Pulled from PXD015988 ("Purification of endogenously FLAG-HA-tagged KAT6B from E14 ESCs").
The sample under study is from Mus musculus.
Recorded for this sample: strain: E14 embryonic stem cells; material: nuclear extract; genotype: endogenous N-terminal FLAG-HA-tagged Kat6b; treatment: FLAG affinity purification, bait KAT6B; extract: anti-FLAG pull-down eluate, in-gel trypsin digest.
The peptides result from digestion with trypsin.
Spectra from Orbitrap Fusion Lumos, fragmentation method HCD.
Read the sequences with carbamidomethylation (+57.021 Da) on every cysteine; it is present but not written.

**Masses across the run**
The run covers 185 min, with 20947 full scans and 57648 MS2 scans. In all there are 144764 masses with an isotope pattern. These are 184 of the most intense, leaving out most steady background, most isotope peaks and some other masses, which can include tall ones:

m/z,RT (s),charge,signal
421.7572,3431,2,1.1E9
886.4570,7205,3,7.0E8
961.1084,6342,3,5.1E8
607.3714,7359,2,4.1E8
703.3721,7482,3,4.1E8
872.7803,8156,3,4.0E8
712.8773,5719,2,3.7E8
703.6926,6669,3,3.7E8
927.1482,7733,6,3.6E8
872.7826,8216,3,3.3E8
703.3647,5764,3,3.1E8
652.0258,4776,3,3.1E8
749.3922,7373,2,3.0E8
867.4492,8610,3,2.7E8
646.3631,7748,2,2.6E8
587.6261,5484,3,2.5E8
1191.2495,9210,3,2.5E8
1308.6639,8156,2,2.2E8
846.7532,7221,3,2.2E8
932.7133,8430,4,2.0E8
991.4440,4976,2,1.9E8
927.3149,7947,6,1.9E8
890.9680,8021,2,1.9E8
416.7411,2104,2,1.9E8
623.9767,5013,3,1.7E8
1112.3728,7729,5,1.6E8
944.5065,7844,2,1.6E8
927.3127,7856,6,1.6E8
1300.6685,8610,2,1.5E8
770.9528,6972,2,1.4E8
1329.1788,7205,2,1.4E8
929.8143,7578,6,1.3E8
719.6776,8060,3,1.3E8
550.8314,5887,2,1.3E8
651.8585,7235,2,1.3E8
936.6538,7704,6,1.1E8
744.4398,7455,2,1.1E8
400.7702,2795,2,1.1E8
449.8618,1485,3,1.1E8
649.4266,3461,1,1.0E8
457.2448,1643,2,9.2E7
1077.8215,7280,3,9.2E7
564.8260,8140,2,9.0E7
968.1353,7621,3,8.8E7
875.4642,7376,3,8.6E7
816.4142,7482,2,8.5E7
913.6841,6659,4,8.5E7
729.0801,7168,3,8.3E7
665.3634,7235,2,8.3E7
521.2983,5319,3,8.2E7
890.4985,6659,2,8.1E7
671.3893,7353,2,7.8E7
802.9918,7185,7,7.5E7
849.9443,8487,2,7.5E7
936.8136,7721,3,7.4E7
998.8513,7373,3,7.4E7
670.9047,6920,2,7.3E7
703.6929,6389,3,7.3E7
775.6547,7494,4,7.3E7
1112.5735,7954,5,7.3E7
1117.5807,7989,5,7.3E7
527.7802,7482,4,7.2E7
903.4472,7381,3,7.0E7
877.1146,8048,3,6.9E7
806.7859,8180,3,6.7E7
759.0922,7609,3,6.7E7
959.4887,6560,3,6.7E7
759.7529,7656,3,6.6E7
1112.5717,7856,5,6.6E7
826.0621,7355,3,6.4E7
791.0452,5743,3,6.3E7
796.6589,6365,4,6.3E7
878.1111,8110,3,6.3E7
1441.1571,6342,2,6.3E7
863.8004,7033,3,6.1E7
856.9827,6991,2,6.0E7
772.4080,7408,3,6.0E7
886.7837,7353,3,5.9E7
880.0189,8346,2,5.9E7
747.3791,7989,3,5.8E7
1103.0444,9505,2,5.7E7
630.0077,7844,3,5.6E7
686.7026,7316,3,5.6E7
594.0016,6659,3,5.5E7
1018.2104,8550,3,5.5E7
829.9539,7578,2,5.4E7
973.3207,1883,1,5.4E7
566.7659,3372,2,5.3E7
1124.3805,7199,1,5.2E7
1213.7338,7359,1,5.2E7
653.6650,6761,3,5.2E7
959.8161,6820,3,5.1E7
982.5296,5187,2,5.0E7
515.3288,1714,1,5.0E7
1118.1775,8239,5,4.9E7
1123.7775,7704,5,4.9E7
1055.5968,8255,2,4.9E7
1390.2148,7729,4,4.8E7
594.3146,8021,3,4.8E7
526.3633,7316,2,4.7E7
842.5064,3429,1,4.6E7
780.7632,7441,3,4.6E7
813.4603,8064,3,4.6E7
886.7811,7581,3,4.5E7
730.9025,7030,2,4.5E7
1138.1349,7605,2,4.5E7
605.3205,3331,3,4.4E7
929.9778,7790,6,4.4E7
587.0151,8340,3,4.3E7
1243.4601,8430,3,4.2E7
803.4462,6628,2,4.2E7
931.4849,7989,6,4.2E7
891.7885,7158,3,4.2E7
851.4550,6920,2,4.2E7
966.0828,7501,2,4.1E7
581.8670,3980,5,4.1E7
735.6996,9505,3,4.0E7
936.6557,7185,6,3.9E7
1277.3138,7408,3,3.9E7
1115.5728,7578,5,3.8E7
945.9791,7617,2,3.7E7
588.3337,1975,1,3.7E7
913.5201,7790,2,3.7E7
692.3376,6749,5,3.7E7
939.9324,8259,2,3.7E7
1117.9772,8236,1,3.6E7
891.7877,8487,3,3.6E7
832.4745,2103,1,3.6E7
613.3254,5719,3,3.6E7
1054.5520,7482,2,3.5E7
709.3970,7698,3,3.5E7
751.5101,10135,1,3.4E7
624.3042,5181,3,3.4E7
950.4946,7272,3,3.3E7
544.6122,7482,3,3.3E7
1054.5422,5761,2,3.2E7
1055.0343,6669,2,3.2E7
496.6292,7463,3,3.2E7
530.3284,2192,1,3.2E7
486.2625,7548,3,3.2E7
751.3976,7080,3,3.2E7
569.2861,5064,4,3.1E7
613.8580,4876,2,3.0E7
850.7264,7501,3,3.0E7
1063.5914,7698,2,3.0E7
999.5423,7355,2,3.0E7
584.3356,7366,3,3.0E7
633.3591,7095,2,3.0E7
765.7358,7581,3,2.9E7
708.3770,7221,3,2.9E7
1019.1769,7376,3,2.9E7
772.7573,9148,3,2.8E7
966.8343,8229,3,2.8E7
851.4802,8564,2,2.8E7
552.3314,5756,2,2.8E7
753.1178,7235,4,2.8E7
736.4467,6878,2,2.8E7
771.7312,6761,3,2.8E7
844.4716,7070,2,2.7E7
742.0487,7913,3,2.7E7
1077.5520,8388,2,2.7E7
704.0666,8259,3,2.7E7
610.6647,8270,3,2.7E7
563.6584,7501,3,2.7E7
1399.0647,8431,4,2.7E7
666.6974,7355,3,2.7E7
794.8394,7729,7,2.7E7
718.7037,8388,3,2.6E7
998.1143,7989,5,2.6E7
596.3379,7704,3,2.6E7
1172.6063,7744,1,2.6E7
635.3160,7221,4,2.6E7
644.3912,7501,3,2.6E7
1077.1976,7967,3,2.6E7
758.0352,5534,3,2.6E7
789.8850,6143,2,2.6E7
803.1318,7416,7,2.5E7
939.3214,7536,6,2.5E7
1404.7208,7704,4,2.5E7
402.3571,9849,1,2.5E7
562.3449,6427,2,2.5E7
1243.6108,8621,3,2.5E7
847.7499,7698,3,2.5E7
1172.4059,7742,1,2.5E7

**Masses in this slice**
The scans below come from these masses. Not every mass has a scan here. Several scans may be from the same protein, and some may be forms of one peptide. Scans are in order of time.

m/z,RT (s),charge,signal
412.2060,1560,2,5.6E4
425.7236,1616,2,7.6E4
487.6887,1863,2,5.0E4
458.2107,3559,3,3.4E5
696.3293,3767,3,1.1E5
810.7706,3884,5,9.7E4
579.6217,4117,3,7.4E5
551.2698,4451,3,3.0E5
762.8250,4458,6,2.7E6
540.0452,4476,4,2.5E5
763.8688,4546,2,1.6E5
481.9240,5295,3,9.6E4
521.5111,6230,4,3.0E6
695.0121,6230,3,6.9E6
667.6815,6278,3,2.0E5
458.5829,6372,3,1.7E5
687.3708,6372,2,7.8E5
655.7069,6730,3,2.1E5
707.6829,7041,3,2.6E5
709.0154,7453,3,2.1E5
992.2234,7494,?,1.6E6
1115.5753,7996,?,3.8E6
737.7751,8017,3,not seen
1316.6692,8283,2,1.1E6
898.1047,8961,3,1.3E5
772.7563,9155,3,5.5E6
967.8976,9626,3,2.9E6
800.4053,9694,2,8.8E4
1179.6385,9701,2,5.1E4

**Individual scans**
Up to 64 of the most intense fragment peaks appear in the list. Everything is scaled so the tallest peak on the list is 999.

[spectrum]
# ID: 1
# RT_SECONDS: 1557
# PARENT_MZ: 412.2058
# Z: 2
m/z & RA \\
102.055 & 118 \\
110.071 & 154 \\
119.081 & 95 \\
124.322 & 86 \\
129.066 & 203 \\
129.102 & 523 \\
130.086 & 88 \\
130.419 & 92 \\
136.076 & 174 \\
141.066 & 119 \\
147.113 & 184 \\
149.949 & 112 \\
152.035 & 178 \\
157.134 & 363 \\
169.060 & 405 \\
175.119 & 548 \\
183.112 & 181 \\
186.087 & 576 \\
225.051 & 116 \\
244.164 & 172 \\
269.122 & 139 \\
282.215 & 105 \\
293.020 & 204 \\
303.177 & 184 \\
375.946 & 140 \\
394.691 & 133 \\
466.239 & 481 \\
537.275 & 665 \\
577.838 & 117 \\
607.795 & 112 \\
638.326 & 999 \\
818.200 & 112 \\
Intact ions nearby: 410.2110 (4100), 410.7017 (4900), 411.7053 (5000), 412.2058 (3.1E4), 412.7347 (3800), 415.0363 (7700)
Best match: GQTAYQR
How sure: very strong, 99%
Other possibilities: none in contention
Fragment assignments: 136.076 = immonium Y, 169.060 = b2-NH3, 175.119 = y1, 186.087 = b2, 269.122 = b3-H2O, 303.177 = y2, 466.239 = y3, 537.275 = y4, 638.326 = y5

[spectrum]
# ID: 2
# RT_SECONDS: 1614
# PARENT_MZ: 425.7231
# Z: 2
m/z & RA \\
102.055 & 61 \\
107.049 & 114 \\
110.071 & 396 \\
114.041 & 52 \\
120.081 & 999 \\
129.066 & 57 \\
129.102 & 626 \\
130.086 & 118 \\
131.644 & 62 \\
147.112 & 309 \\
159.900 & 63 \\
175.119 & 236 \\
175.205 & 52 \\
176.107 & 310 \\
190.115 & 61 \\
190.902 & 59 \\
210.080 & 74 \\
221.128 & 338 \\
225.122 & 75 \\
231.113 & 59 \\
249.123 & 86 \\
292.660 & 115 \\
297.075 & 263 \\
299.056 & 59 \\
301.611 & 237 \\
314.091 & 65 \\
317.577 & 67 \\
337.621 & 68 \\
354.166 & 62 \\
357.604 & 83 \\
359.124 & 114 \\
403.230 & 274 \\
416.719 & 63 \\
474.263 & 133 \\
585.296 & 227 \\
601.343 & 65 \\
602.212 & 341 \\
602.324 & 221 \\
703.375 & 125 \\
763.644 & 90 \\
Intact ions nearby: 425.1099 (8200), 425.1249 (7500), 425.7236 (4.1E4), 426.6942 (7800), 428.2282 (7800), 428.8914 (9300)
Best match: FTQAGAQK
How sure: very strong, 99%
Other possibilities: none in contention
Fragment assignments: 120.081 = immonium F, 129.066 = internal AG, 129.102 = y1-H2O, 130.086 = y1-NH3, 147.112 = y1, 221.128 = a2, 231.113 = b2-H2O, 249.123 = b2, 403.230 = y4, 416.719 = precursor-H2O^2, 474.263 = y5, 585.296 = y6-NH3, 602.324 = y6, 703.375 = y7

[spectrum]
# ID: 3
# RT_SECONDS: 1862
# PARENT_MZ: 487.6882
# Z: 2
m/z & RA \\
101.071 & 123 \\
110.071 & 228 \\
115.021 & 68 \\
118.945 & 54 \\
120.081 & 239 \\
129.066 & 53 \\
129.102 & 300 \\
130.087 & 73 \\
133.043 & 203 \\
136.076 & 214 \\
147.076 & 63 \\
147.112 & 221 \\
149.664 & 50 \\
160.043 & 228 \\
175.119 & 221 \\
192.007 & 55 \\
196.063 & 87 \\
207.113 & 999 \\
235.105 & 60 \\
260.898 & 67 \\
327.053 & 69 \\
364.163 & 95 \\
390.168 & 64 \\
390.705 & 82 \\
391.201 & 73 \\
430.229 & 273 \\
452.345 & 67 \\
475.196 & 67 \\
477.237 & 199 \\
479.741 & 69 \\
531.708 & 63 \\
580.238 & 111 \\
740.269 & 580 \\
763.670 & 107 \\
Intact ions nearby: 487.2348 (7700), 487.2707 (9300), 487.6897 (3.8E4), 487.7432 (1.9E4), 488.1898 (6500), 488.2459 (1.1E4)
Best match: SFCSEGCK
How sure: very strong, 99%
Other possibilities: none in contention
Fragment assignments: 120.081 = immonium F, 129.102 = y1-H2O, 130.087 = y1-NH3, 133.043 = immonium C(cam), 147.112 = y1, 207.113 = a2, 235.105 = b2, 364.163 = y3, 475.196 = y4-H2O, 580.238 = y5, 740.269 = y6

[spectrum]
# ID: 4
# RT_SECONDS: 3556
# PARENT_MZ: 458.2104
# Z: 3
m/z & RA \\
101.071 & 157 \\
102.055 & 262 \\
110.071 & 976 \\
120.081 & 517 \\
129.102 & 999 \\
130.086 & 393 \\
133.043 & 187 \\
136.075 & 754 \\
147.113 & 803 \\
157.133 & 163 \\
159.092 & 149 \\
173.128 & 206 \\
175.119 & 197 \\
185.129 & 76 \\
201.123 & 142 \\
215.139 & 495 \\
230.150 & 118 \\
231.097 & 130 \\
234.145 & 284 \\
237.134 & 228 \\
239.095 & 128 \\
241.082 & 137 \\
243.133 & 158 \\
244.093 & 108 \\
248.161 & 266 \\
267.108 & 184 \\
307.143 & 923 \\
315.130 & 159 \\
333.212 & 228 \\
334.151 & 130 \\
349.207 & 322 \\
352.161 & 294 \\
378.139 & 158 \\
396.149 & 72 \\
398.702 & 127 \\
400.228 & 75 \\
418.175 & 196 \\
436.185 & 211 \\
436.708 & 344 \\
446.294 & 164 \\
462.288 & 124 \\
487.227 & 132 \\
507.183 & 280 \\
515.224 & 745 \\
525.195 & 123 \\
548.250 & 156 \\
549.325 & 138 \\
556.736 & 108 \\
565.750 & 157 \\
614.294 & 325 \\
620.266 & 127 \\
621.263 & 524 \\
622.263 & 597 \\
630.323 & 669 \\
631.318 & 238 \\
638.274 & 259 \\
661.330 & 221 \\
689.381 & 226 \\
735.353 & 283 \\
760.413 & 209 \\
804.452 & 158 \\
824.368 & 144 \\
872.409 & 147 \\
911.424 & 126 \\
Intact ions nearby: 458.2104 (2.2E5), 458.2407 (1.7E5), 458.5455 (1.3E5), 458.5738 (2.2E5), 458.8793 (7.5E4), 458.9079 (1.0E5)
Best match: IEEEHLWECK
How sure: very strong, 99%
Other possibilities: none in contention
Fragment assignments: 102.055 = immonium E, 110.071 = immonium H, 129.102 = y1-H2O, 130.086 = y1-NH3, 133.043 = immonium C(cam), 147.113 = y1, 159.092 = immonium W, 215.139 = a2, 243.133 = b2, 307.143 = y2, 378.139 = internal EEH-H2O, 396.149 = internal EEH, 418.175 = y3-H2O, 436.185 = y3, 436.708 = y6^2, 525.195 = internal EEEH, 556.736 = y8-H2O^2, 565.750 = y8^2, 620.266 = b5-H2O, 621.263 = y9-H2O^2, 622.263 = y4, 638.274 = b5, 735.353 = y5, 872.409 = y6
Likely interfering peptide: HVDYVADQIVSK (3+), giving 234.145 = y2, 237.134 = b2, 333.212 = y3, 352.161 = b3, 446.294 = y4, 515.224 = b4, 614.294 = b5, 689.381 = y6, 760.413 = y7

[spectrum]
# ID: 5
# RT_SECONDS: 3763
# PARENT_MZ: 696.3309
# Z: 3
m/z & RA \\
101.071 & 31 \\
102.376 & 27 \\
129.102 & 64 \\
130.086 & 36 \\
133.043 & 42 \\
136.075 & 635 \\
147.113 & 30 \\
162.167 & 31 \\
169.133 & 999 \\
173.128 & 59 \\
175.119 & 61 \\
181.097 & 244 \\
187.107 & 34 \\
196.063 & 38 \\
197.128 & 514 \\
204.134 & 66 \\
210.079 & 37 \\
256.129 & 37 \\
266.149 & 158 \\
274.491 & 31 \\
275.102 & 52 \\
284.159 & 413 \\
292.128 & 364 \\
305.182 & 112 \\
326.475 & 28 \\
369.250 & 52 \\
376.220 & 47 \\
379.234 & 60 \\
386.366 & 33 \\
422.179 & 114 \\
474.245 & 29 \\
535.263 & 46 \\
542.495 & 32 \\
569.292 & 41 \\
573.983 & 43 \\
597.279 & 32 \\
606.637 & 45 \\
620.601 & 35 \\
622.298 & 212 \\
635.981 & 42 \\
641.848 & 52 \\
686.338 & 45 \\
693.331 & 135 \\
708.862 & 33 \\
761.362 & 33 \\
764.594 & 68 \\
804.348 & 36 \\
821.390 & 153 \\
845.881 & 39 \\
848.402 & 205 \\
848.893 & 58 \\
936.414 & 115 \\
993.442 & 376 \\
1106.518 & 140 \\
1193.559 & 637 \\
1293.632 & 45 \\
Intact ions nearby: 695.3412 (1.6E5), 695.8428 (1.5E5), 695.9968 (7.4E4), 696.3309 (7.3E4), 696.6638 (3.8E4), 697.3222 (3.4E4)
Best match: YQVSSLCGTDNEDKIATGK selected as M+1
How sure: strong, 90%
Other possibilities: none in contention
Fragment assignments: 101.071 = immonium Q, 129.102 = y1-H2O, 130.086 = y1-NH3, 133.043 = immonium C(cam), 136.075 = immonium Y, 147.113 = y1, 187.107 = y2-NH3, 204.134 = y2, 275.102 = b2-NH3, 292.128 = b2, 305.182 = y3, 376.220 = y4, 761.362 = y14^2, 848.402 = y16^2

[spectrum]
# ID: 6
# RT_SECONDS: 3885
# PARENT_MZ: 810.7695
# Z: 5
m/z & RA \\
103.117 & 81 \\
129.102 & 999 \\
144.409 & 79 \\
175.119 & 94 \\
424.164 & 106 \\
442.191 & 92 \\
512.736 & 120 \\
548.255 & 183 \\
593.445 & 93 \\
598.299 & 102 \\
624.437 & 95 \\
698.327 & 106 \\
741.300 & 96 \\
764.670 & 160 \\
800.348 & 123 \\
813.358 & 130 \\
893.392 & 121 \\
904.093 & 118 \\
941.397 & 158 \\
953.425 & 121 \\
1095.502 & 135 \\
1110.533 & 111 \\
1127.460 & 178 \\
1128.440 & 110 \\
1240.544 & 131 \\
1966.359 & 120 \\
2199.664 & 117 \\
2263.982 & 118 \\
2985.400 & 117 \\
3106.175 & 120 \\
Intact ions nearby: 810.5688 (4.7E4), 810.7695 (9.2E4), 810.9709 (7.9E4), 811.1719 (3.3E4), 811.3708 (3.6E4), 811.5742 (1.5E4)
Best match: GAKPNDPGSAEAVEGSKPEEVGSEQGDSVLDAQDGDDHVR selected as M+1
How sure: weak, 60%
Other possibilities: none in contention
Fragment assignments: 175.119 = y1, 442.191 = internal PGSAE, 512.736 = b11^2, 548.255 = b12^2, 698.327 = y6, 813.358 = y7, 941.397 = y8, 1095.502 = b12, 1127.460 = y10, 1240.544 = y11

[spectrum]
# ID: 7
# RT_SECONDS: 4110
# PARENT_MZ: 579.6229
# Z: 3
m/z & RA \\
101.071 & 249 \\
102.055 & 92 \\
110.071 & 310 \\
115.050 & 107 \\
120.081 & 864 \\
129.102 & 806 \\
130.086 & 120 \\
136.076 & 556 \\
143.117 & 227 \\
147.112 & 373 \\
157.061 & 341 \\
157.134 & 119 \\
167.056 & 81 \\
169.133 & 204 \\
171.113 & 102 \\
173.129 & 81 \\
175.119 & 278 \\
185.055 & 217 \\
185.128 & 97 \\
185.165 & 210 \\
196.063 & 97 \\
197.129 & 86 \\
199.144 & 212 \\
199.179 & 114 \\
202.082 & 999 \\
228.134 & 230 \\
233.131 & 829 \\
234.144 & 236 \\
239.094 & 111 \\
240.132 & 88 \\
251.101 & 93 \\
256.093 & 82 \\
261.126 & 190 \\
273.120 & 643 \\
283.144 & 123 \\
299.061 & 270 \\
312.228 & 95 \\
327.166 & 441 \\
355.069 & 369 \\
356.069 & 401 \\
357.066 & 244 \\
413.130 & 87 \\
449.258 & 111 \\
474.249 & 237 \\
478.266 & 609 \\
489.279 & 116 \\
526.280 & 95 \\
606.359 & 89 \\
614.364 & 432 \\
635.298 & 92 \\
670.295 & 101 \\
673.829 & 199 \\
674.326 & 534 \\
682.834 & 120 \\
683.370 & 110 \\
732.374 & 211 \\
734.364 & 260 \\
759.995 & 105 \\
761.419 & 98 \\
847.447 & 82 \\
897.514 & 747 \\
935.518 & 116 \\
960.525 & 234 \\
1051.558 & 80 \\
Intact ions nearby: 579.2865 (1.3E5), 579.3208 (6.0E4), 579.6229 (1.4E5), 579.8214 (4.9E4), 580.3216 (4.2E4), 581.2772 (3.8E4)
Best match: SNAVQDADSELKPFSK selected as M+1
How sure: very strong, 99%
Other possibilities: none in contention
Fragment assignments: 101.071 = immonium Q, 102.055 = immonium E, 120.081 = immonium F, 129.102 = y1-H2O, 130.086 = y1-NH3, 147.112 = y1, 185.055 = b2-NH3, 202.082 = b2, 234.144 = y2, 256.093 = b3-NH3, 273.120 = b3, 478.266 = y4, 606.359 = y5, 673.829 = y12-H2O^2, 674.326 = y12-NH3^2, 682.834 = y12^2, 732.374 = y13^2, 935.518 = y8

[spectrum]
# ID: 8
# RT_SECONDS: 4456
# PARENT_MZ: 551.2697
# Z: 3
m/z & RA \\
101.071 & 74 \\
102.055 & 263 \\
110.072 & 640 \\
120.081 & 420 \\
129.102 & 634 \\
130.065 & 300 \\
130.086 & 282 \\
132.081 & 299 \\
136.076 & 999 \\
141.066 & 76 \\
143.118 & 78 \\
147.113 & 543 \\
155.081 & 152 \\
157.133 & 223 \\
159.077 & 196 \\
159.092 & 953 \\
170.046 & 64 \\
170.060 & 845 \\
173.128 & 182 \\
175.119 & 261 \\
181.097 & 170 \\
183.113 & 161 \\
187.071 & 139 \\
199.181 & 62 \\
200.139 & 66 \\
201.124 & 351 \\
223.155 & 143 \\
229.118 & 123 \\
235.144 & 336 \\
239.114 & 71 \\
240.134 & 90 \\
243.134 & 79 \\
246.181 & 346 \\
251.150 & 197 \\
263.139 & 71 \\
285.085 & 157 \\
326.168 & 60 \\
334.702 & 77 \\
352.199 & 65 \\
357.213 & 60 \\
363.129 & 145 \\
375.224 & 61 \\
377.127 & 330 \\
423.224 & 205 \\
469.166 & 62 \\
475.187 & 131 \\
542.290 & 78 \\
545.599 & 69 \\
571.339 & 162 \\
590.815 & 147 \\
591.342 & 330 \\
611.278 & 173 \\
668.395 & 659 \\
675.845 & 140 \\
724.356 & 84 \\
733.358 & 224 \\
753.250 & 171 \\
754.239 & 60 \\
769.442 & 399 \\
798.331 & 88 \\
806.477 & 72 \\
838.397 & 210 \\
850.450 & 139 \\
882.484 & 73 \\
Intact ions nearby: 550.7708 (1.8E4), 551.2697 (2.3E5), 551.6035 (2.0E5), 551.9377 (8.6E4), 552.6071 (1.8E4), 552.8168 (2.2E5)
Best match: WDDESHITPPVEVK
How sure: very strong, 99%
Other possibilities: none in contention
Fragment assignments: 102.055 = immonium E, 110.072 = immonium H, 129.102 = y1-H2O, 130.086 = y1-NH3, 147.113 = y1, 159.092 = immonium W, 246.181 = y2, 326.168 = internal PVE, 334.702 = y6^2, 352.199 = internal HIT, 357.213 = y3-H2O, 375.224 = y3, 423.224 = internal PPVE, 469.166 = internal DESH, 545.599 = precursor-NH3^3, 571.339 = y5, 668.395 = y6, 675.845 = y12^2, 724.356 = y13-H2O^2, 733.358 = y13^2, 769.442 = y7

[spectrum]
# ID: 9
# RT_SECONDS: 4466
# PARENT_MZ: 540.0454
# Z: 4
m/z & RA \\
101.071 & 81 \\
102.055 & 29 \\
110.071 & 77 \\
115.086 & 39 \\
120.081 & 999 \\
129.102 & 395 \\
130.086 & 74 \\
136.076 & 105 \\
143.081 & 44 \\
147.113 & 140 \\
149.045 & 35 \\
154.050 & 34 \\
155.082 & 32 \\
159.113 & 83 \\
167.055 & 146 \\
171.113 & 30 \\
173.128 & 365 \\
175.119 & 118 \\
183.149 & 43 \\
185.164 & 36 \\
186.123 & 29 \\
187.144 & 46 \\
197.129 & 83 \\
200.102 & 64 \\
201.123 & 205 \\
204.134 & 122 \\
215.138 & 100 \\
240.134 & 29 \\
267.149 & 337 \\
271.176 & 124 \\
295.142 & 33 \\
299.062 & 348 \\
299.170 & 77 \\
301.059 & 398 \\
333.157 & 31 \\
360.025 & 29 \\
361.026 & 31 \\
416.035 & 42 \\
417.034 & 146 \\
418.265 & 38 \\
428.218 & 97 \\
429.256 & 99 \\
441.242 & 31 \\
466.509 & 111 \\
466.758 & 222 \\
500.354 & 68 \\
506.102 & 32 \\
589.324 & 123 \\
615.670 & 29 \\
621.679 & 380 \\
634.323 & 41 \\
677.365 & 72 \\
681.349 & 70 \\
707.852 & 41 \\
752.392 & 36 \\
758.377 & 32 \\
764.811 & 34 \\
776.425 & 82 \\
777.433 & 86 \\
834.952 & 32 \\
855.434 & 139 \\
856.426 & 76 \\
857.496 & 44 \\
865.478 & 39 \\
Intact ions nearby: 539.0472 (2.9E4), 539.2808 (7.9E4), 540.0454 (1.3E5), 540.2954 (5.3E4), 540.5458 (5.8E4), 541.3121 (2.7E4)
Best match: FFPPLQKPESEPDKVTIGK
How sure: strong, 90%
Other possibilities: none in contention
Fragment assignments: 101.071 = immonium Q, 102.055 = immonium E, 120.081 = immonium F, 129.102 = y1-H2O, 130.086 = y1-NH3, 147.113 = y1, 159.113 = y3^2, 186.123 = y2-H2O, 201.123 = y4-NH3^2, 204.134 = y2, 267.149 = a2, 295.142 = b2, 418.265 = y4, 429.256 = y8^2, 466.509 = y17^4, 466.758 = y17^4 13C, 589.324 = y16^3, 621.679 = y17^3, 834.952 = y15^2, 857.496 = y8

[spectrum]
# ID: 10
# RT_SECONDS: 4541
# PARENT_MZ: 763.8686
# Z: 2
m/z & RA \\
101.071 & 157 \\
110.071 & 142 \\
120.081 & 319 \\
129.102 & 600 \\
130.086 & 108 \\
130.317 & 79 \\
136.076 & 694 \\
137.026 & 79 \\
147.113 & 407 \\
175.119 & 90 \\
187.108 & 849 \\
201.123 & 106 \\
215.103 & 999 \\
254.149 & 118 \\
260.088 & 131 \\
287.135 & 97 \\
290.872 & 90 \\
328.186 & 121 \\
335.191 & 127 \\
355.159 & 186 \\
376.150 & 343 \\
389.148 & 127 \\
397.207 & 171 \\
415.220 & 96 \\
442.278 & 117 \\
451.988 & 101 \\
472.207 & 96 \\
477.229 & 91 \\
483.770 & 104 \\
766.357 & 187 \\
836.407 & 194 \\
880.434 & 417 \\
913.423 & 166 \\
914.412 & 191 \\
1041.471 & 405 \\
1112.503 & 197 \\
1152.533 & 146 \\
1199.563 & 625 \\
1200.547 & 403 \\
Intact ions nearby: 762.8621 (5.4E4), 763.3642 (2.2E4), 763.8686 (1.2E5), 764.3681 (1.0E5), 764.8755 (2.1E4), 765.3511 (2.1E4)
Best match: DVISAQFENSTTSK
How sure: very strong, 99%
Other possibilities: none in contention
Fragment assignments: 101.071 = immonium Q, 120.081 = immonium F, 129.102 = y1-H2O, 130.086 = y1-NH3, 147.113 = y1, 187.108 = a2, 201.123 = internal IS, 215.103 = b2, 287.135 = internal SAQ, 328.186 = b3, 335.191 = y3, 397.207 = b4-H2O, 415.220 = b4, 766.357 = y7, 913.423 = y8, 1041.471 = y9, 1199.563 = y11

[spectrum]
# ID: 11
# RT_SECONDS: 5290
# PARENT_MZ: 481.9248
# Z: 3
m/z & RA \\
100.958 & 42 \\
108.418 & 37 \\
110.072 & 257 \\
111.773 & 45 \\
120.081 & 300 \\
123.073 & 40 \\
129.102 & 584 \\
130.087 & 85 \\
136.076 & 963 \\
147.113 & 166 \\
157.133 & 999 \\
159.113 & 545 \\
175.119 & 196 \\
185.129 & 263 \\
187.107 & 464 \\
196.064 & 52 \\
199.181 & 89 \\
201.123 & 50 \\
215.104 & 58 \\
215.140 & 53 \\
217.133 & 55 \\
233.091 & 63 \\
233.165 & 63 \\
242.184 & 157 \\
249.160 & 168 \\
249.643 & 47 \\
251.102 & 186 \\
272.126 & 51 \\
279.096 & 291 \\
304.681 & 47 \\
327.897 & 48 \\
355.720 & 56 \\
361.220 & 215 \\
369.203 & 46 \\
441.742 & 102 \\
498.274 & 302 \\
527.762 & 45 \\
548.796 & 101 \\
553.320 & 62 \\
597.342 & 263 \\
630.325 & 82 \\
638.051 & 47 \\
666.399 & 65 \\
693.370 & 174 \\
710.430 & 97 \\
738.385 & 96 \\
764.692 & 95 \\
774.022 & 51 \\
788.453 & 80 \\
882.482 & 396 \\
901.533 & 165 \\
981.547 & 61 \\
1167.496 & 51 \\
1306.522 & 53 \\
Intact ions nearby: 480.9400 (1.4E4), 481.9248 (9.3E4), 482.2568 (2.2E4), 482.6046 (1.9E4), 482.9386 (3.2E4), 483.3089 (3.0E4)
Best match: ALYDVGDIVHSVR
How sure: very strong, 99%
Other possibilities: none in contention
Fragment assignments: 110.072 = immonium H, 136.076 = immonium Y, 157.133 = a2, 159.113 = internal SV-CO, 175.119 = y1, 185.129 = b2, 187.107 = internal SV, 215.104 = internal DV, 249.643 = y4^2, 251.102 = internal YD-CO, 272.126 = internal DVG, 279.096 = internal YD, 355.720 = y6^2, 361.220 = y3, 441.742 = y8^2, 498.274 = y4, 548.796 = y10^2, 597.342 = y5, 630.325 = y11^2, 710.430 = y6, 882.482 = y8, 981.547 = y9

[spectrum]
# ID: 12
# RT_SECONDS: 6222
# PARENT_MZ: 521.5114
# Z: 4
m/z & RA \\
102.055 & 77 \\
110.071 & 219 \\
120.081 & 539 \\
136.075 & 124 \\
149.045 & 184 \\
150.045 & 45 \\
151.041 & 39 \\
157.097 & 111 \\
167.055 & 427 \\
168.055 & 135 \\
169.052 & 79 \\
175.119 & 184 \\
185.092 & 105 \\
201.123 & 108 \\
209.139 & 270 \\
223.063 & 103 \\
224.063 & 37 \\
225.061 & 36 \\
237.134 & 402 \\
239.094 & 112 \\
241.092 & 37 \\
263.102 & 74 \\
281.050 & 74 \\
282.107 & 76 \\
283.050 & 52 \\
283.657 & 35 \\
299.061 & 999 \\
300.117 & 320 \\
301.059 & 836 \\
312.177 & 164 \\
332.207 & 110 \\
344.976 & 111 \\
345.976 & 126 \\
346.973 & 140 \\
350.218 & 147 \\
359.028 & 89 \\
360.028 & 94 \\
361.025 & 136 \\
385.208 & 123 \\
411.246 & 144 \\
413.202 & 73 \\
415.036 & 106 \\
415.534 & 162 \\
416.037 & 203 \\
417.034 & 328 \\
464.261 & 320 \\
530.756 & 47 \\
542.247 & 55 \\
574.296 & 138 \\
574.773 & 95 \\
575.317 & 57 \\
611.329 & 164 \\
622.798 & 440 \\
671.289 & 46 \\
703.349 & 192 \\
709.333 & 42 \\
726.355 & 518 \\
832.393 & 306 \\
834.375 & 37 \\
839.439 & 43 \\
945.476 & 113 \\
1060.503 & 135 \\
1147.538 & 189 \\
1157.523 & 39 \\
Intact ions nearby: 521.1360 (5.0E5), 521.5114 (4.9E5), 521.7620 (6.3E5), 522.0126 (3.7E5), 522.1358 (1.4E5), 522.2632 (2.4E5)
Best match: HVINFDLPSDIEEYVHR
How sure: very strong, 99%
Other possibilities: none in contention
Fragment assignments: 102.055 = immonium E, 110.071 = immonium H, 120.081 = immonium F, 136.075 = immonium Y, 157.097 = internal PS-CO, 175.119 = y1, 185.092 = internal PS, 209.139 = a2, 237.134 = b2, 263.102 = internal FD, 282.107 = internal PSD-H2O, 300.117 = internal PSD, 312.177 = y2, 332.207 = b3-H2O, 350.218 = b3, 411.246 = y3, 413.202 = internal DLPS, 415.534 = y10^3, 464.261 = b4, 530.756 = y8^2, 542.247 = internal PSDIE, 611.329 = b5, 622.798 = y10^2, 671.289 = internal PSDIEE, 703.349 = y5, 709.333 = b6-NH3, 726.355 = b6, 832.393 = y6, 839.439 = b7, 945.476 = y7, 1060.503 = y8, 1147.538 = y9

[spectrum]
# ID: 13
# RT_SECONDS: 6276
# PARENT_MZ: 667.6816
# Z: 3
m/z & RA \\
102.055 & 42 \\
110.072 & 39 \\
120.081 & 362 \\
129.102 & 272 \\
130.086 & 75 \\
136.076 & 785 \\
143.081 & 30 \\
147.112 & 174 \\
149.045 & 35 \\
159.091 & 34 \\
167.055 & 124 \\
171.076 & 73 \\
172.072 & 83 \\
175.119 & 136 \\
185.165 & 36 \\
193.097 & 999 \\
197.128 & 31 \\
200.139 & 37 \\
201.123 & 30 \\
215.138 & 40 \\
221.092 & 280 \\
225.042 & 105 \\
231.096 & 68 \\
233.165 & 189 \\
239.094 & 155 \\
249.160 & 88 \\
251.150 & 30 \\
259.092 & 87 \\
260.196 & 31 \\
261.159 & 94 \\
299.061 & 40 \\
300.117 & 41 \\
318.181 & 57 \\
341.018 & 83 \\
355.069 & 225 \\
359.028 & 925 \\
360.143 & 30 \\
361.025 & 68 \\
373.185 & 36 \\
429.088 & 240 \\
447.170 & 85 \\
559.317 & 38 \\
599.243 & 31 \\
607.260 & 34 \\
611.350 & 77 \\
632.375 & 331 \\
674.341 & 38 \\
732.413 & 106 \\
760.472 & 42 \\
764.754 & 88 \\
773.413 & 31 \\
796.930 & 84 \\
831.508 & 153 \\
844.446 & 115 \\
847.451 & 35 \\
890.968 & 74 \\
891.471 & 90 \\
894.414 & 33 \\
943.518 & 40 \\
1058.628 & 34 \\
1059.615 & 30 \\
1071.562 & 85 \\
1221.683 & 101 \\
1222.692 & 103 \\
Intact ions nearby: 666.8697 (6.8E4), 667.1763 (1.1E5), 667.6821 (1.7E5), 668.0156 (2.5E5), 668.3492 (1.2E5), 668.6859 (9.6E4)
Best match: GYSTEEIYNLAKPFGALK
How sure: very strong, 99%
Other possibilities: none in contention
Fragment assignments: 102.055 = immonium E, 120.081 = immonium F, 129.102 = y1-H2O, 130.086 = y1-NH3, 136.076 = immonium Y, 147.112 = y1, 193.097 = a2, 200.139 = internal AK, 221.092 = b2, 231.096 = internal TE, 259.092 = internal EE, 260.196 = y2, 373.185 = internal PFGA, 447.170 = internal STEE, 611.350 = y11^2, 632.375 = y6, 732.413 = y13^2, 760.472 = y7, 796.930 = y14^2, 831.508 = y8, 847.451 = y15^2, 890.968 = y16^2, 891.471 = y16^2 13C, 1058.628 = y10, 1221.683 = y11, 1222.692 = y11 13C
Likely interfering peptide: FLGAVAVDLGVDR (2+), giving 175.119 = y1, 261.159 = b2, 318.181 = b3, 559.317 = y5, 674.341 = y6, 773.413 = b8, 844.446 = y8, 943.518 = b10

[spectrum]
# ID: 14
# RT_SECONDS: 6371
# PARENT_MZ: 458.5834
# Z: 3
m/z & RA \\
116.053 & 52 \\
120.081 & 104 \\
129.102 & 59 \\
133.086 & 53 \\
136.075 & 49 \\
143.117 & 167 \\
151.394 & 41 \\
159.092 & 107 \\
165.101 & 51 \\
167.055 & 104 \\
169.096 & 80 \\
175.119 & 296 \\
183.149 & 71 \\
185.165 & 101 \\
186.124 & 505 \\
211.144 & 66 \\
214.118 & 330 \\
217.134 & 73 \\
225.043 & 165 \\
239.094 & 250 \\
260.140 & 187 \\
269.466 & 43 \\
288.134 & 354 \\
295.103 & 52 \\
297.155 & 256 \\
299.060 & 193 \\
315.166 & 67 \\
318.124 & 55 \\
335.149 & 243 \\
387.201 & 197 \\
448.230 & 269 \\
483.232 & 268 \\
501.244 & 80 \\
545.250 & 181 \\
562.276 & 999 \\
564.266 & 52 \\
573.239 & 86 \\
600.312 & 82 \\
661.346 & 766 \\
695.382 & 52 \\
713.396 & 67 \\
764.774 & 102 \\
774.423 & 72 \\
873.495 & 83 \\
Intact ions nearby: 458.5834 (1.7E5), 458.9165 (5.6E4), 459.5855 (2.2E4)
Best match: NVTWVIVNLCR
How sure: very strong, 99%
Other possibilities: none in contention
Fragment assignments: 159.092 = immonium W, 175.119 = y1, 186.124 = a2, 214.118 = b2, 260.140 = internal TW-CO, 288.134 = internal TW, 297.155 = b3-H2O, 315.166 = b3, 318.124 = y2-NH3, 335.149 = y2, 387.201 = internal VTW, 448.230 = y3, 483.232 = b4-H2O, 501.244 = b4, 545.250 = y4-NH3, 562.276 = y4, 600.312 = b5, 661.346 = y5, 695.382 = b6-H2O, 713.396 = b6, 774.423 = y6, 873.495 = y7

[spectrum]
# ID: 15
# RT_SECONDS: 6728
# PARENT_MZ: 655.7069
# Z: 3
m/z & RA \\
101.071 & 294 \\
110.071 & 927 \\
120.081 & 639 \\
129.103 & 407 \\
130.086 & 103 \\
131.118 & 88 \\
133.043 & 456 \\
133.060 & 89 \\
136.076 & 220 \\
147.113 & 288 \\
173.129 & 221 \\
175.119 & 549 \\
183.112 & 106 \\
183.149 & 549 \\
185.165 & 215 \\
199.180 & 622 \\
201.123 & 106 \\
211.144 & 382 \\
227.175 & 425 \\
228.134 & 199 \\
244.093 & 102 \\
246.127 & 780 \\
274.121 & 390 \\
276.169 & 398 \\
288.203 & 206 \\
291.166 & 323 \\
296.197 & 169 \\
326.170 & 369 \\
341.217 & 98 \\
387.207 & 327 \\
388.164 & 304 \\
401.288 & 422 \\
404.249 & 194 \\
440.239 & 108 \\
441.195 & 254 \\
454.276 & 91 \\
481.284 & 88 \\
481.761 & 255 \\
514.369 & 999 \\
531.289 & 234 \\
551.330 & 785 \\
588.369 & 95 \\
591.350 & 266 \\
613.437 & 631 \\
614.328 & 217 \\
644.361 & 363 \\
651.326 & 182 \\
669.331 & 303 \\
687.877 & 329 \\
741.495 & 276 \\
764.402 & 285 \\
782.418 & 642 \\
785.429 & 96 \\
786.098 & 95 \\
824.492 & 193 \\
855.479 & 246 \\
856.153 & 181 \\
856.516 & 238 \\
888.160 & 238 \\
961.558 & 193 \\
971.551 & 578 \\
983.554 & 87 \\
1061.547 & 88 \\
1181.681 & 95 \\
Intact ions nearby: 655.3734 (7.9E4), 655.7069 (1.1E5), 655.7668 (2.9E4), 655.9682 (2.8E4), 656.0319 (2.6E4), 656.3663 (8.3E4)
Best match: HQVLLSPTQHHVALIGSK
How sure: strong, 90%
Other possibilities: none in contention
Fragment assignments: 101.071 = immonium Q, 110.071 = immonium H, 129.103 = y1-H2O, 130.086 = y1-NH3, 147.113 = y1, 291.166 = y3, 404.249 = y4, 481.284 = y9^2, 588.369 = y6, 644.361 = y12^2, 687.877 = y13^2, 824.492 = y8, 961.558 = y9

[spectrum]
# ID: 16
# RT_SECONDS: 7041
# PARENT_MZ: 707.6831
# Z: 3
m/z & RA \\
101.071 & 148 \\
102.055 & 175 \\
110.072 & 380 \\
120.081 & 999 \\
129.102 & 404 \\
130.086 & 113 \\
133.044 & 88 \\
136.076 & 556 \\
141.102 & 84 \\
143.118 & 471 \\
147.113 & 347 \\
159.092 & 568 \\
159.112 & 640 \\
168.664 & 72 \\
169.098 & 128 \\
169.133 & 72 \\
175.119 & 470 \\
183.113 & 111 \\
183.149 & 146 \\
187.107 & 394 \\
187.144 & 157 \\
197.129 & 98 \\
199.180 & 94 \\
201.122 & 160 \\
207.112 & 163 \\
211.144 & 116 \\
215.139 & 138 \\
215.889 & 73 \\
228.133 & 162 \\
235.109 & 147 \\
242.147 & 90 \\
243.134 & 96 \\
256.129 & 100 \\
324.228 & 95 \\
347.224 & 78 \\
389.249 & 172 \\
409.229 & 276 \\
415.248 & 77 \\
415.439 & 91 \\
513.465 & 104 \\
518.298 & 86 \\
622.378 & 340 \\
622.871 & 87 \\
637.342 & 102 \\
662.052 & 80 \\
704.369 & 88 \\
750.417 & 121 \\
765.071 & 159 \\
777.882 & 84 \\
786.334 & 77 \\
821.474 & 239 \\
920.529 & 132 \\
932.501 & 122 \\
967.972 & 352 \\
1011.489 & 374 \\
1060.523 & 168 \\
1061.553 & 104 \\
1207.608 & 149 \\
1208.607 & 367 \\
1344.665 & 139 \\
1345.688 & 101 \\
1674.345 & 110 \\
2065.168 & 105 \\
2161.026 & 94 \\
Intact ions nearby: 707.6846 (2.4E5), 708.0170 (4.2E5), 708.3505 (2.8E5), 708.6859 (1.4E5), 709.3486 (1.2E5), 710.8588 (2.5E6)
Best match: VSSFENLHFENLWETLR
How sure: very strong, 99%
Other possibilities: none in contention
Fragment assignments: 102.055 = immonium E, 110.072 = immonium H, 120.081 = immonium F, 159.092 = immonium W, 159.112 = a2, 169.098 = b2-H2O, 175.119 = y1, 187.107 = b2, 187.144 = internal TL-CO, 197.129 = internal TL-H2O, 207.112 = internal SF-CO, 215.139 = internal TL, 228.133 = internal NL, 235.109 = internal SF, 256.129 = b3-H2O, 389.249 = y3, 409.229 = y6^2, 518.298 = y4, 704.369 = y5, 777.882 = y12-NH3^2, 967.972 = y15^2, 1011.489 = y16^2, 1060.523 = y8, 1207.608 = y9, 1344.665 = y10

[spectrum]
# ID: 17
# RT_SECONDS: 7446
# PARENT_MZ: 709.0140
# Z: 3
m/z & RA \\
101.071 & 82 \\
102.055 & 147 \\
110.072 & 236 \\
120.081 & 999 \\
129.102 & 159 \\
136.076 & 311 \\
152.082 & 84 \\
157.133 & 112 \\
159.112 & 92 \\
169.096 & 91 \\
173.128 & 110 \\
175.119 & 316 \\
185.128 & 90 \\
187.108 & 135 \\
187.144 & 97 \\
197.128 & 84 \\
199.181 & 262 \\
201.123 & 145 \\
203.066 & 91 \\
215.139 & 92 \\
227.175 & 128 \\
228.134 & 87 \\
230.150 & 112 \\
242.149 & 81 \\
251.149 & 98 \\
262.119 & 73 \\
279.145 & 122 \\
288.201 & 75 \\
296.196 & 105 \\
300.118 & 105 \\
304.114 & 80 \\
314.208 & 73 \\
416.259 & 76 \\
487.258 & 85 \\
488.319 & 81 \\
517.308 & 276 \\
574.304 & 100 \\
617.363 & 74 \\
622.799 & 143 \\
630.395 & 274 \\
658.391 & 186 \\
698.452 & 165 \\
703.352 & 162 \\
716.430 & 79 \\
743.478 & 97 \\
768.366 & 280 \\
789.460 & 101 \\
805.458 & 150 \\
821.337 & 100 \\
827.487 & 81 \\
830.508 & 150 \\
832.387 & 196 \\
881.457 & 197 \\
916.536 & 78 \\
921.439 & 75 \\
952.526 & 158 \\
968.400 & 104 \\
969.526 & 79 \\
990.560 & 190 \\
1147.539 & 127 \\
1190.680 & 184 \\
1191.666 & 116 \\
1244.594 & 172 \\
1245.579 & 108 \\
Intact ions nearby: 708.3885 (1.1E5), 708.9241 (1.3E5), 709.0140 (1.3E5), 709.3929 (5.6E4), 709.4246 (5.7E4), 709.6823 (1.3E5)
Compared with scan 12, this peptide measures about 42.00 Da heavier. Shared peaks include scan 12's y1, y5, y6, y9 and y10^2. Moved by the same mass: that scan's b2 to 279.145, b6 to 768.366, b7 to 881.457.
Best match: (ac)-HVINFDLPSDIEEYVHR
How sure: moderate, 75%
Other possibilities: none in contention
Fragment assignments: 102.055 = immonium E, 110.072 = immonium H, 120.081 = immonium F, 136.076 = immonium Y, 152.082 = a1, 175.119 = y1, 251.149 = a2, 279.145 = b2, 300.118 = internal PSD, 574.304 = y4, 622.799 = y10^2, 703.352 = y5, 768.366 = b6, 832.387 = y6, 881.457 = b7, 1147.539 = y9, 1244.594 = y10

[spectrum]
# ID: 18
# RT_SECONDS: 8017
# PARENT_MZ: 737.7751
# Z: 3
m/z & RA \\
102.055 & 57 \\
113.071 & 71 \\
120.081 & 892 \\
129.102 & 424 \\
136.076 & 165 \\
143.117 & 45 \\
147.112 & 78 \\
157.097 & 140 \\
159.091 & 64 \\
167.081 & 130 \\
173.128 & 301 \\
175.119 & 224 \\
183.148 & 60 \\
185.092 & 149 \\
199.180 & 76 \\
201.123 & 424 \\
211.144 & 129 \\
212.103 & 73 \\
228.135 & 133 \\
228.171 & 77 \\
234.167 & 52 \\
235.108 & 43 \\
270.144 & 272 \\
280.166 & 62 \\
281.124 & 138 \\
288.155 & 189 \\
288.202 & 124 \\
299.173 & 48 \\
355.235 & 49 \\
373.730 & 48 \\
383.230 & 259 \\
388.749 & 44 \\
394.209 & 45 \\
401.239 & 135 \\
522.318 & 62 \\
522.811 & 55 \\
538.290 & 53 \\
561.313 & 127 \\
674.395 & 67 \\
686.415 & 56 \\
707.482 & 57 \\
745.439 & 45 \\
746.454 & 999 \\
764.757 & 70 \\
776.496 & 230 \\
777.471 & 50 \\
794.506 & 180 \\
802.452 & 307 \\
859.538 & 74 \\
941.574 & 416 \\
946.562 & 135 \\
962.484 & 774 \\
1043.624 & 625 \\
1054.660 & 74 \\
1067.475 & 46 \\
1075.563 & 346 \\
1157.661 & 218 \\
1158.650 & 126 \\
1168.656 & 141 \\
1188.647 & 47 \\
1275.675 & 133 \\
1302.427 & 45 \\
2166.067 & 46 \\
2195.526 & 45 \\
Best match: GVVKPLLSFINPSIPITFLR
How sure: very strong, 99%
Other possibilities: none in contention
Fragment assignments: 120.081 = immonium F, 129.102 = a2, 157.097 = b2, 167.081 = internal PS-H2O, 173.128 = internal LS-CO, 175.119 = y1, 183.148 = internal PL-CO, 185.092 = internal PS, 201.123 = internal LS, 211.144 = internal PL, 212.103 = internal NP, 228.135 = internal IN, 228.171 = a3, 235.108 = internal SF, 288.202 = y2, 373.730 = y6^2, 388.749 = b8-H2O^2, 522.318 = y9^2, 707.482 = b7, 746.454 = y6, 776.496 = b8-H2O, 794.506 = b8, 859.538 = y7, 941.574 = b9, 946.562 = y8, 1043.624 = y9, 1054.660 = b10, 1157.661 = y10

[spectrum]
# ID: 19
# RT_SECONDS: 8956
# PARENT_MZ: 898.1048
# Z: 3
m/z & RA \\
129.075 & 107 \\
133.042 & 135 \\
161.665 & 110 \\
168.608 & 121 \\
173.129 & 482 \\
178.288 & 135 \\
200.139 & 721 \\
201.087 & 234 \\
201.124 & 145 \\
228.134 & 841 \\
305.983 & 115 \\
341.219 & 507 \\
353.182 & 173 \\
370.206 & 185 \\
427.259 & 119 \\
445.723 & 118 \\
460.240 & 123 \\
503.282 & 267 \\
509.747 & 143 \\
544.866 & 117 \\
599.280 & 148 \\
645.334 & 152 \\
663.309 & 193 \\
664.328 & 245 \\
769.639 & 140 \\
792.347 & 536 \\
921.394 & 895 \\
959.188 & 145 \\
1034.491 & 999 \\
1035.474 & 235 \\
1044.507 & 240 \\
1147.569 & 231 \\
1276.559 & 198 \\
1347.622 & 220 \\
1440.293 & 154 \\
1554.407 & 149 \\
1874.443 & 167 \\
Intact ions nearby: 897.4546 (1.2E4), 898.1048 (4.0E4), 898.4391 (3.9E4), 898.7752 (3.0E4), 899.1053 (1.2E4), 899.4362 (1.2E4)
Best match: NILIM(ox)AGDEASTIAEIIEECGGLEK
How sure: strong, 90%
Other possibilities: none in contention
Fragment assignments: 133.042 = immonium C(cam), 200.139 = a2, 201.087 = internal EA, 228.134 = b2, 341.219 = b3, 503.282 = y5, 663.309 = y6, 792.347 = y7, 921.394 = y8, 1034.491 = y9, 1044.507 = b10, 1147.569 = y10, 1347.622 = y12

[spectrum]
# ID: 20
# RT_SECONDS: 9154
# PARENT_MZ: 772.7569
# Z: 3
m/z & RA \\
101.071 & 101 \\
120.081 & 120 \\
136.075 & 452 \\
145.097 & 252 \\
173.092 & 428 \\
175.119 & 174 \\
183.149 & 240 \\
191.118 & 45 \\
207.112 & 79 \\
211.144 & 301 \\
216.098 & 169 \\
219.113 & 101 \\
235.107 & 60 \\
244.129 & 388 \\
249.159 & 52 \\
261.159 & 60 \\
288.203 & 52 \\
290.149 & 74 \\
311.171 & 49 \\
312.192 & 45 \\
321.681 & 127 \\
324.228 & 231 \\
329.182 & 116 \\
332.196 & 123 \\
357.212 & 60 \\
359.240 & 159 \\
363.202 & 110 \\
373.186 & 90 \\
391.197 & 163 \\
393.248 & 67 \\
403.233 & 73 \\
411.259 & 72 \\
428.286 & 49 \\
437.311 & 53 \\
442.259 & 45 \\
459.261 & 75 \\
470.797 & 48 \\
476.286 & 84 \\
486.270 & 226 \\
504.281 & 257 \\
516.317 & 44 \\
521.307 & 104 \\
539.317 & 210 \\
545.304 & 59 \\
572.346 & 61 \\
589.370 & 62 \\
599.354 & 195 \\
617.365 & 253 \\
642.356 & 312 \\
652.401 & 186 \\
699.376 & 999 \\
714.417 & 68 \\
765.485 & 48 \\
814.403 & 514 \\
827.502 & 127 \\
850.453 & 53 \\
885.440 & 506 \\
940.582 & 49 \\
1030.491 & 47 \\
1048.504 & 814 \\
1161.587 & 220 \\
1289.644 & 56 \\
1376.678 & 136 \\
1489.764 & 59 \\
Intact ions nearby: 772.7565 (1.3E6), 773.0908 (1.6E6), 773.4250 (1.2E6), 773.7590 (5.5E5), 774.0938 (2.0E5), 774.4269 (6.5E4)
Best match: TAAFLLPILSQIYADGPGEALR
How sure: very strong, 99%
Other possibilities: none in contention
Fragment assignments: 101.071 = immonium Q, 120.081 = immonium F, 136.075 = immonium Y, 145.097 = a2, 173.092 = b2, 175.119 = y1, 183.149 = internal LP-CO, 191.118 = internal AF-CO, 207.112 = internal YA-CO, 211.144 = internal LP, 216.098 = internal SQ, 219.113 = internal AF, 235.107 = internal YA, 244.129 = b3, 261.159 = internal FL, 288.203 = y2, 290.149 = internal AAF, 311.171 = internal LSQ-H2O, 321.681 = y6^2, 324.228 = internal LLP, 329.182 = internal LSQ, 332.196 = internal AFL, 359.240 = y3, 363.202 = a4, 373.186 = b4-H2O, 391.197 = b4, 403.233 = internal AAFL, 411.259 = internal PILS, 437.311 = internal LLPI, 476.286 = a5, 486.270 = b5-H2O, 504.281 = b5, 539.317 = internal PILSQ, 545.304 = y5, 589.370 = a6, 599.354 = b6-H2O, 617.365 = b6, 642.356 = y6, 652.401 = internal PILSQI, 699.376 = y7, 714.417 = b7, 814.403 = y8, 827.502 = b8, 850.453 = y16^2, 885.440 = y9, 940.582 = b9, 1030.491 = y10-H2O, 1048.504 = y10, 1161.587 = y11, 1289.644 = y12, 1376.678 = y13, 1489.764 = y14

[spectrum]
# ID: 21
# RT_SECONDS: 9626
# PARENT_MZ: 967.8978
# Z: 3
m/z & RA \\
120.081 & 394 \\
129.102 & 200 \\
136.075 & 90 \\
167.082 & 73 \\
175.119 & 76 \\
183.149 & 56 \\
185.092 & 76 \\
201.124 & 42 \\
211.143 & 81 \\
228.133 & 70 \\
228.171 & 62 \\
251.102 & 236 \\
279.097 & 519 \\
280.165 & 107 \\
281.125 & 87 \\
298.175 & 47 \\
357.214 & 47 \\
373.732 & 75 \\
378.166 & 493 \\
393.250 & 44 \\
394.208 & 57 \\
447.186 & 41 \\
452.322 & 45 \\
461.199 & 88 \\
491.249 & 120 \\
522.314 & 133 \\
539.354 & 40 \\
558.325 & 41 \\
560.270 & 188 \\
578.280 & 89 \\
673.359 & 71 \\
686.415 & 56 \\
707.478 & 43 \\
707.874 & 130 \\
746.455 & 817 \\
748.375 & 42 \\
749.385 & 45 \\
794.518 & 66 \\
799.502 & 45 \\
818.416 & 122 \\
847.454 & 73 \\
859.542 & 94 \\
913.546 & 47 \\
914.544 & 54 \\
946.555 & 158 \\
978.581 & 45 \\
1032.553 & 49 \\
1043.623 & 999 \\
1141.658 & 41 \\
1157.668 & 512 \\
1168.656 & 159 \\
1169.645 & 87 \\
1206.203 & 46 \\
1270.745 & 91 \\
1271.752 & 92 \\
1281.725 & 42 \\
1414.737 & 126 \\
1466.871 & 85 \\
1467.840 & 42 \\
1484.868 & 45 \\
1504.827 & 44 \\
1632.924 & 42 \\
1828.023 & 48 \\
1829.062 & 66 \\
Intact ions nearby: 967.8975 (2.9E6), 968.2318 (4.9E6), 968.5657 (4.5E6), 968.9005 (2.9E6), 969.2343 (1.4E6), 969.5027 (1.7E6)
Relative to scan 18, this peptide measures about 690.37 Da heavier. The peaks in common include that scan's y1, y6, y6^2, y7, y9, y9^2 and y10. Moved by the same mass: that scan's b2 to 847.454 (b8 here), b8 to 1484.868 (b14 here).
Best match: DYVISLGVVKPLLSFINPSIPITFLR
How sure: very strong, 99%
Other possibilities: none in contention
Fragment assignments: 120.081 = immonium F, 136.075 = immonium Y, 167.082 = internal PS-H2O, 175.119 = y1, 183.149 = internal PL-CO, 185.092 = internal PS, 201.124 = internal IS, 211.143 = internal PL, 228.133 = internal IN, 228.171 = internal VK, 251.102 = a2, 279.097 = b2, 280.165 = internal PSI-H2O, 298.175 = internal PSI, 357.214 = internal SLGV, 373.732 = y6^2, 378.166 = b3, 452.322 = internal KPLL, 491.249 = b4, 522.314 = y9^2, 558.325 = internal PLLSF, 560.270 = b5-H2O, 578.280 = b5, 673.359 = b6-H2O, 746.455 = y6, 847.454 = b8, 859.542 = y7, 914.544 = y16^2, 1043.623 = y9, 1157.668 = y10, 1270.745 = y11, 1271.752 = y11 13C, 1466.871 = b14-H2O, 1467.840 = b14-NH3, 1484.868 = b14

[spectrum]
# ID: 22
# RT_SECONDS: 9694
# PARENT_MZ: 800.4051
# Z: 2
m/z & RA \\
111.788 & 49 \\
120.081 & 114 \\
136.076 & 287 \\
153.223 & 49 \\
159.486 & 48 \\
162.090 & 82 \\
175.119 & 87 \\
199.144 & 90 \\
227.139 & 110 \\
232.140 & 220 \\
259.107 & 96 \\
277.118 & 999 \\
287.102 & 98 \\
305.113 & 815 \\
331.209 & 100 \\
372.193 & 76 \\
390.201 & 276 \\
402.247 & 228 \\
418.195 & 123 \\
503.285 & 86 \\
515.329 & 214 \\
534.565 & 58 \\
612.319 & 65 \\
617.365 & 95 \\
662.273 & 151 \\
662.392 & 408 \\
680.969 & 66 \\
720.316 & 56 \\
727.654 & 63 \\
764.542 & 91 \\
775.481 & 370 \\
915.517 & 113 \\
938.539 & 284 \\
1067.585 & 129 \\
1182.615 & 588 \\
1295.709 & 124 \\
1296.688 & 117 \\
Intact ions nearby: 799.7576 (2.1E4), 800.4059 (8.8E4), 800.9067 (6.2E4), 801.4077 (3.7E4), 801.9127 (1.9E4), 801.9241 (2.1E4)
Best match: (ac)-DFLDEYIFLAVGR
How sure: strong, 85%
Other possibilities: none in contention
Fragment assignments: 120.081 = immonium F, 136.076 = immonium Y, 175.119 = y1, 232.140 = y2, 277.118 = a2, 287.102 = b2-H2O, 305.113 = b2, 331.209 = y3, 390.201 = a3, 402.247 = y4, 418.195 = b3, 515.329 = y5, 662.273 = b5, 662.392 = y6, 775.481 = y7, 938.539 = y8, 1067.585 = y9, 1182.615 = y10, 1295.709 = y11

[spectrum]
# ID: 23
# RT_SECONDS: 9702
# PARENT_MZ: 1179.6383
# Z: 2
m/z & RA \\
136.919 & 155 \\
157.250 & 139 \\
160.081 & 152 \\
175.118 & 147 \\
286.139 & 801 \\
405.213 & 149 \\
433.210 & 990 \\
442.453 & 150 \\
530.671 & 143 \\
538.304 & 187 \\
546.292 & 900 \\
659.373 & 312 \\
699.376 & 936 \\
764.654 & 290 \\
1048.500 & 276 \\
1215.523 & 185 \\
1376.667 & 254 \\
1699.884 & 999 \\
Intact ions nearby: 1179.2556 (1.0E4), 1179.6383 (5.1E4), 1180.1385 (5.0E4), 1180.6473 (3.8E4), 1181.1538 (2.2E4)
Best match: (ac)-TAAFLLPILSQIYADGPGEALR
How sure: weak, 40%
Other possibilities: none in contention
Fragment assignments: 175.118 = y1, 286.139 = b3, 405.213 = a4, 433.210 = b4, 546.292 = b5, 659.373 = b6, 699.376 = y7, 1048.500 = y10, 1376.667 = y13, 1699.884 = y16

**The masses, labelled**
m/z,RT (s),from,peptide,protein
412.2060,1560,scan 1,GQTAYQR,Zmym4 (or a close relative)
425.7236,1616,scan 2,FTQAGAQK,Znf638
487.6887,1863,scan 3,SFCSEGCK,Zmym4
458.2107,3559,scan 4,IEEEHLWECK,Zmym4
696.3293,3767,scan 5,YQVSSLCGTDNEDKIATGK selected as M+1,Zmym2
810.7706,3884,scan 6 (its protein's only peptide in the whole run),GAKPNDPGSAEAVEGSKPEEVGSEQGDSVLDAQDGDDHVR selected as M+1 (uncertain),"Helb, if the peptide is right (rests on one peptide)"
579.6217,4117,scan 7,SNAVQDADSELKPFSK selected as M+1,Zmym4
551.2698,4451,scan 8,WDDESHITPPVEVK,Znf638
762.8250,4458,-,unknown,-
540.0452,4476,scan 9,FFPPLQKPESEPDKVTIGK,Zmym4
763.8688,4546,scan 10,DVISAQFENSTTSK,Zmym4
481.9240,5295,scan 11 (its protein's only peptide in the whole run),ALYDVGDIVHSVR,Kdm3a (rests on one peptide)
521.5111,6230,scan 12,HVINFDLPSDIEEYVHR,Ddx3x (or a close relative)
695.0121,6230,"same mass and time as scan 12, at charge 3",HVINFDLPSDIEEYVHR,Ddx3x (or a close relative)
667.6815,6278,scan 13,GYSTEEIYNLAKPFGALK,Znf638
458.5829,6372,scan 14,NVTWVIVNLCR,Kpna3
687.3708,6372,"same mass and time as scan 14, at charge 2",NVTWVIVNLCR,Kpna3
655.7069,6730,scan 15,HQVLLSPTQHHVALIGSK,Nup88
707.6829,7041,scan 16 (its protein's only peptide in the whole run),VSSFENLHFENLWETLR,Helb (rests on one peptide)
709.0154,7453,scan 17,(ac)-HVINFDLPSDIEEYVHR (uncertain),"Ddx3x (or a close relative), if the peptide is right"
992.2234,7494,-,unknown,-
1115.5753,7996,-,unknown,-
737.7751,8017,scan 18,GVVKPLLSFINPSIPITFLR,Kpna3
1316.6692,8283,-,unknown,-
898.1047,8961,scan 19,NILIM(ox)AGDEASTIAEIIEECGGLEK,Kpna3
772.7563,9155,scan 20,TAAFLLPILSQIYADGPGEALR,Ddx3x
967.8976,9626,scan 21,DYVISLGVVKPLLSFINPSIPITFLR,Kpna3
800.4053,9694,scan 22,(ac)-DFLDEYIFLAVGR,Ddx3x (or a close relative)
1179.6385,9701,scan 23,(ac)-TAAFLLPILSQIYADGPGEALR (only a guess),"Ddx3x, if the peptide is right"

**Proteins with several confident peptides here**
- Scans 1, 3, 4, 7, 9 and 10: 6 peptides of Zinc finger MYM-type protein 4 (Zmym4, A2A791). These scans cover residues 351-357, 401-414, 750-757, 1117-1132, 1361-1370 and 1426-1444 of its 1549 residues. 1 of the peptides could also come from a close relative.
- Scans 2, 8 and 13: 3 peptides of Zinc finger protein 638 (Znf638, Q61464). These scans cover residues 104-117, 394-401 and 913-930 of its 1960 residues.
- Scans 12, 20 and 22: 3 peptides of ATP-dependent RNA helicase DDX3X (Ddx3x, Q62167). These scans cover residues 231-252, 395-407 and 512-528 of its 662 residues. 2 of the peptides could also come from a close relative. Scans 17 and 23 may belong here too.
- Scans 14, 18, 19 and 21: 4 peptides of Importin subunit alpha-4 (Kpna3, O35344). These scans cover residues 193-229 and 437-461 of its 521 residues.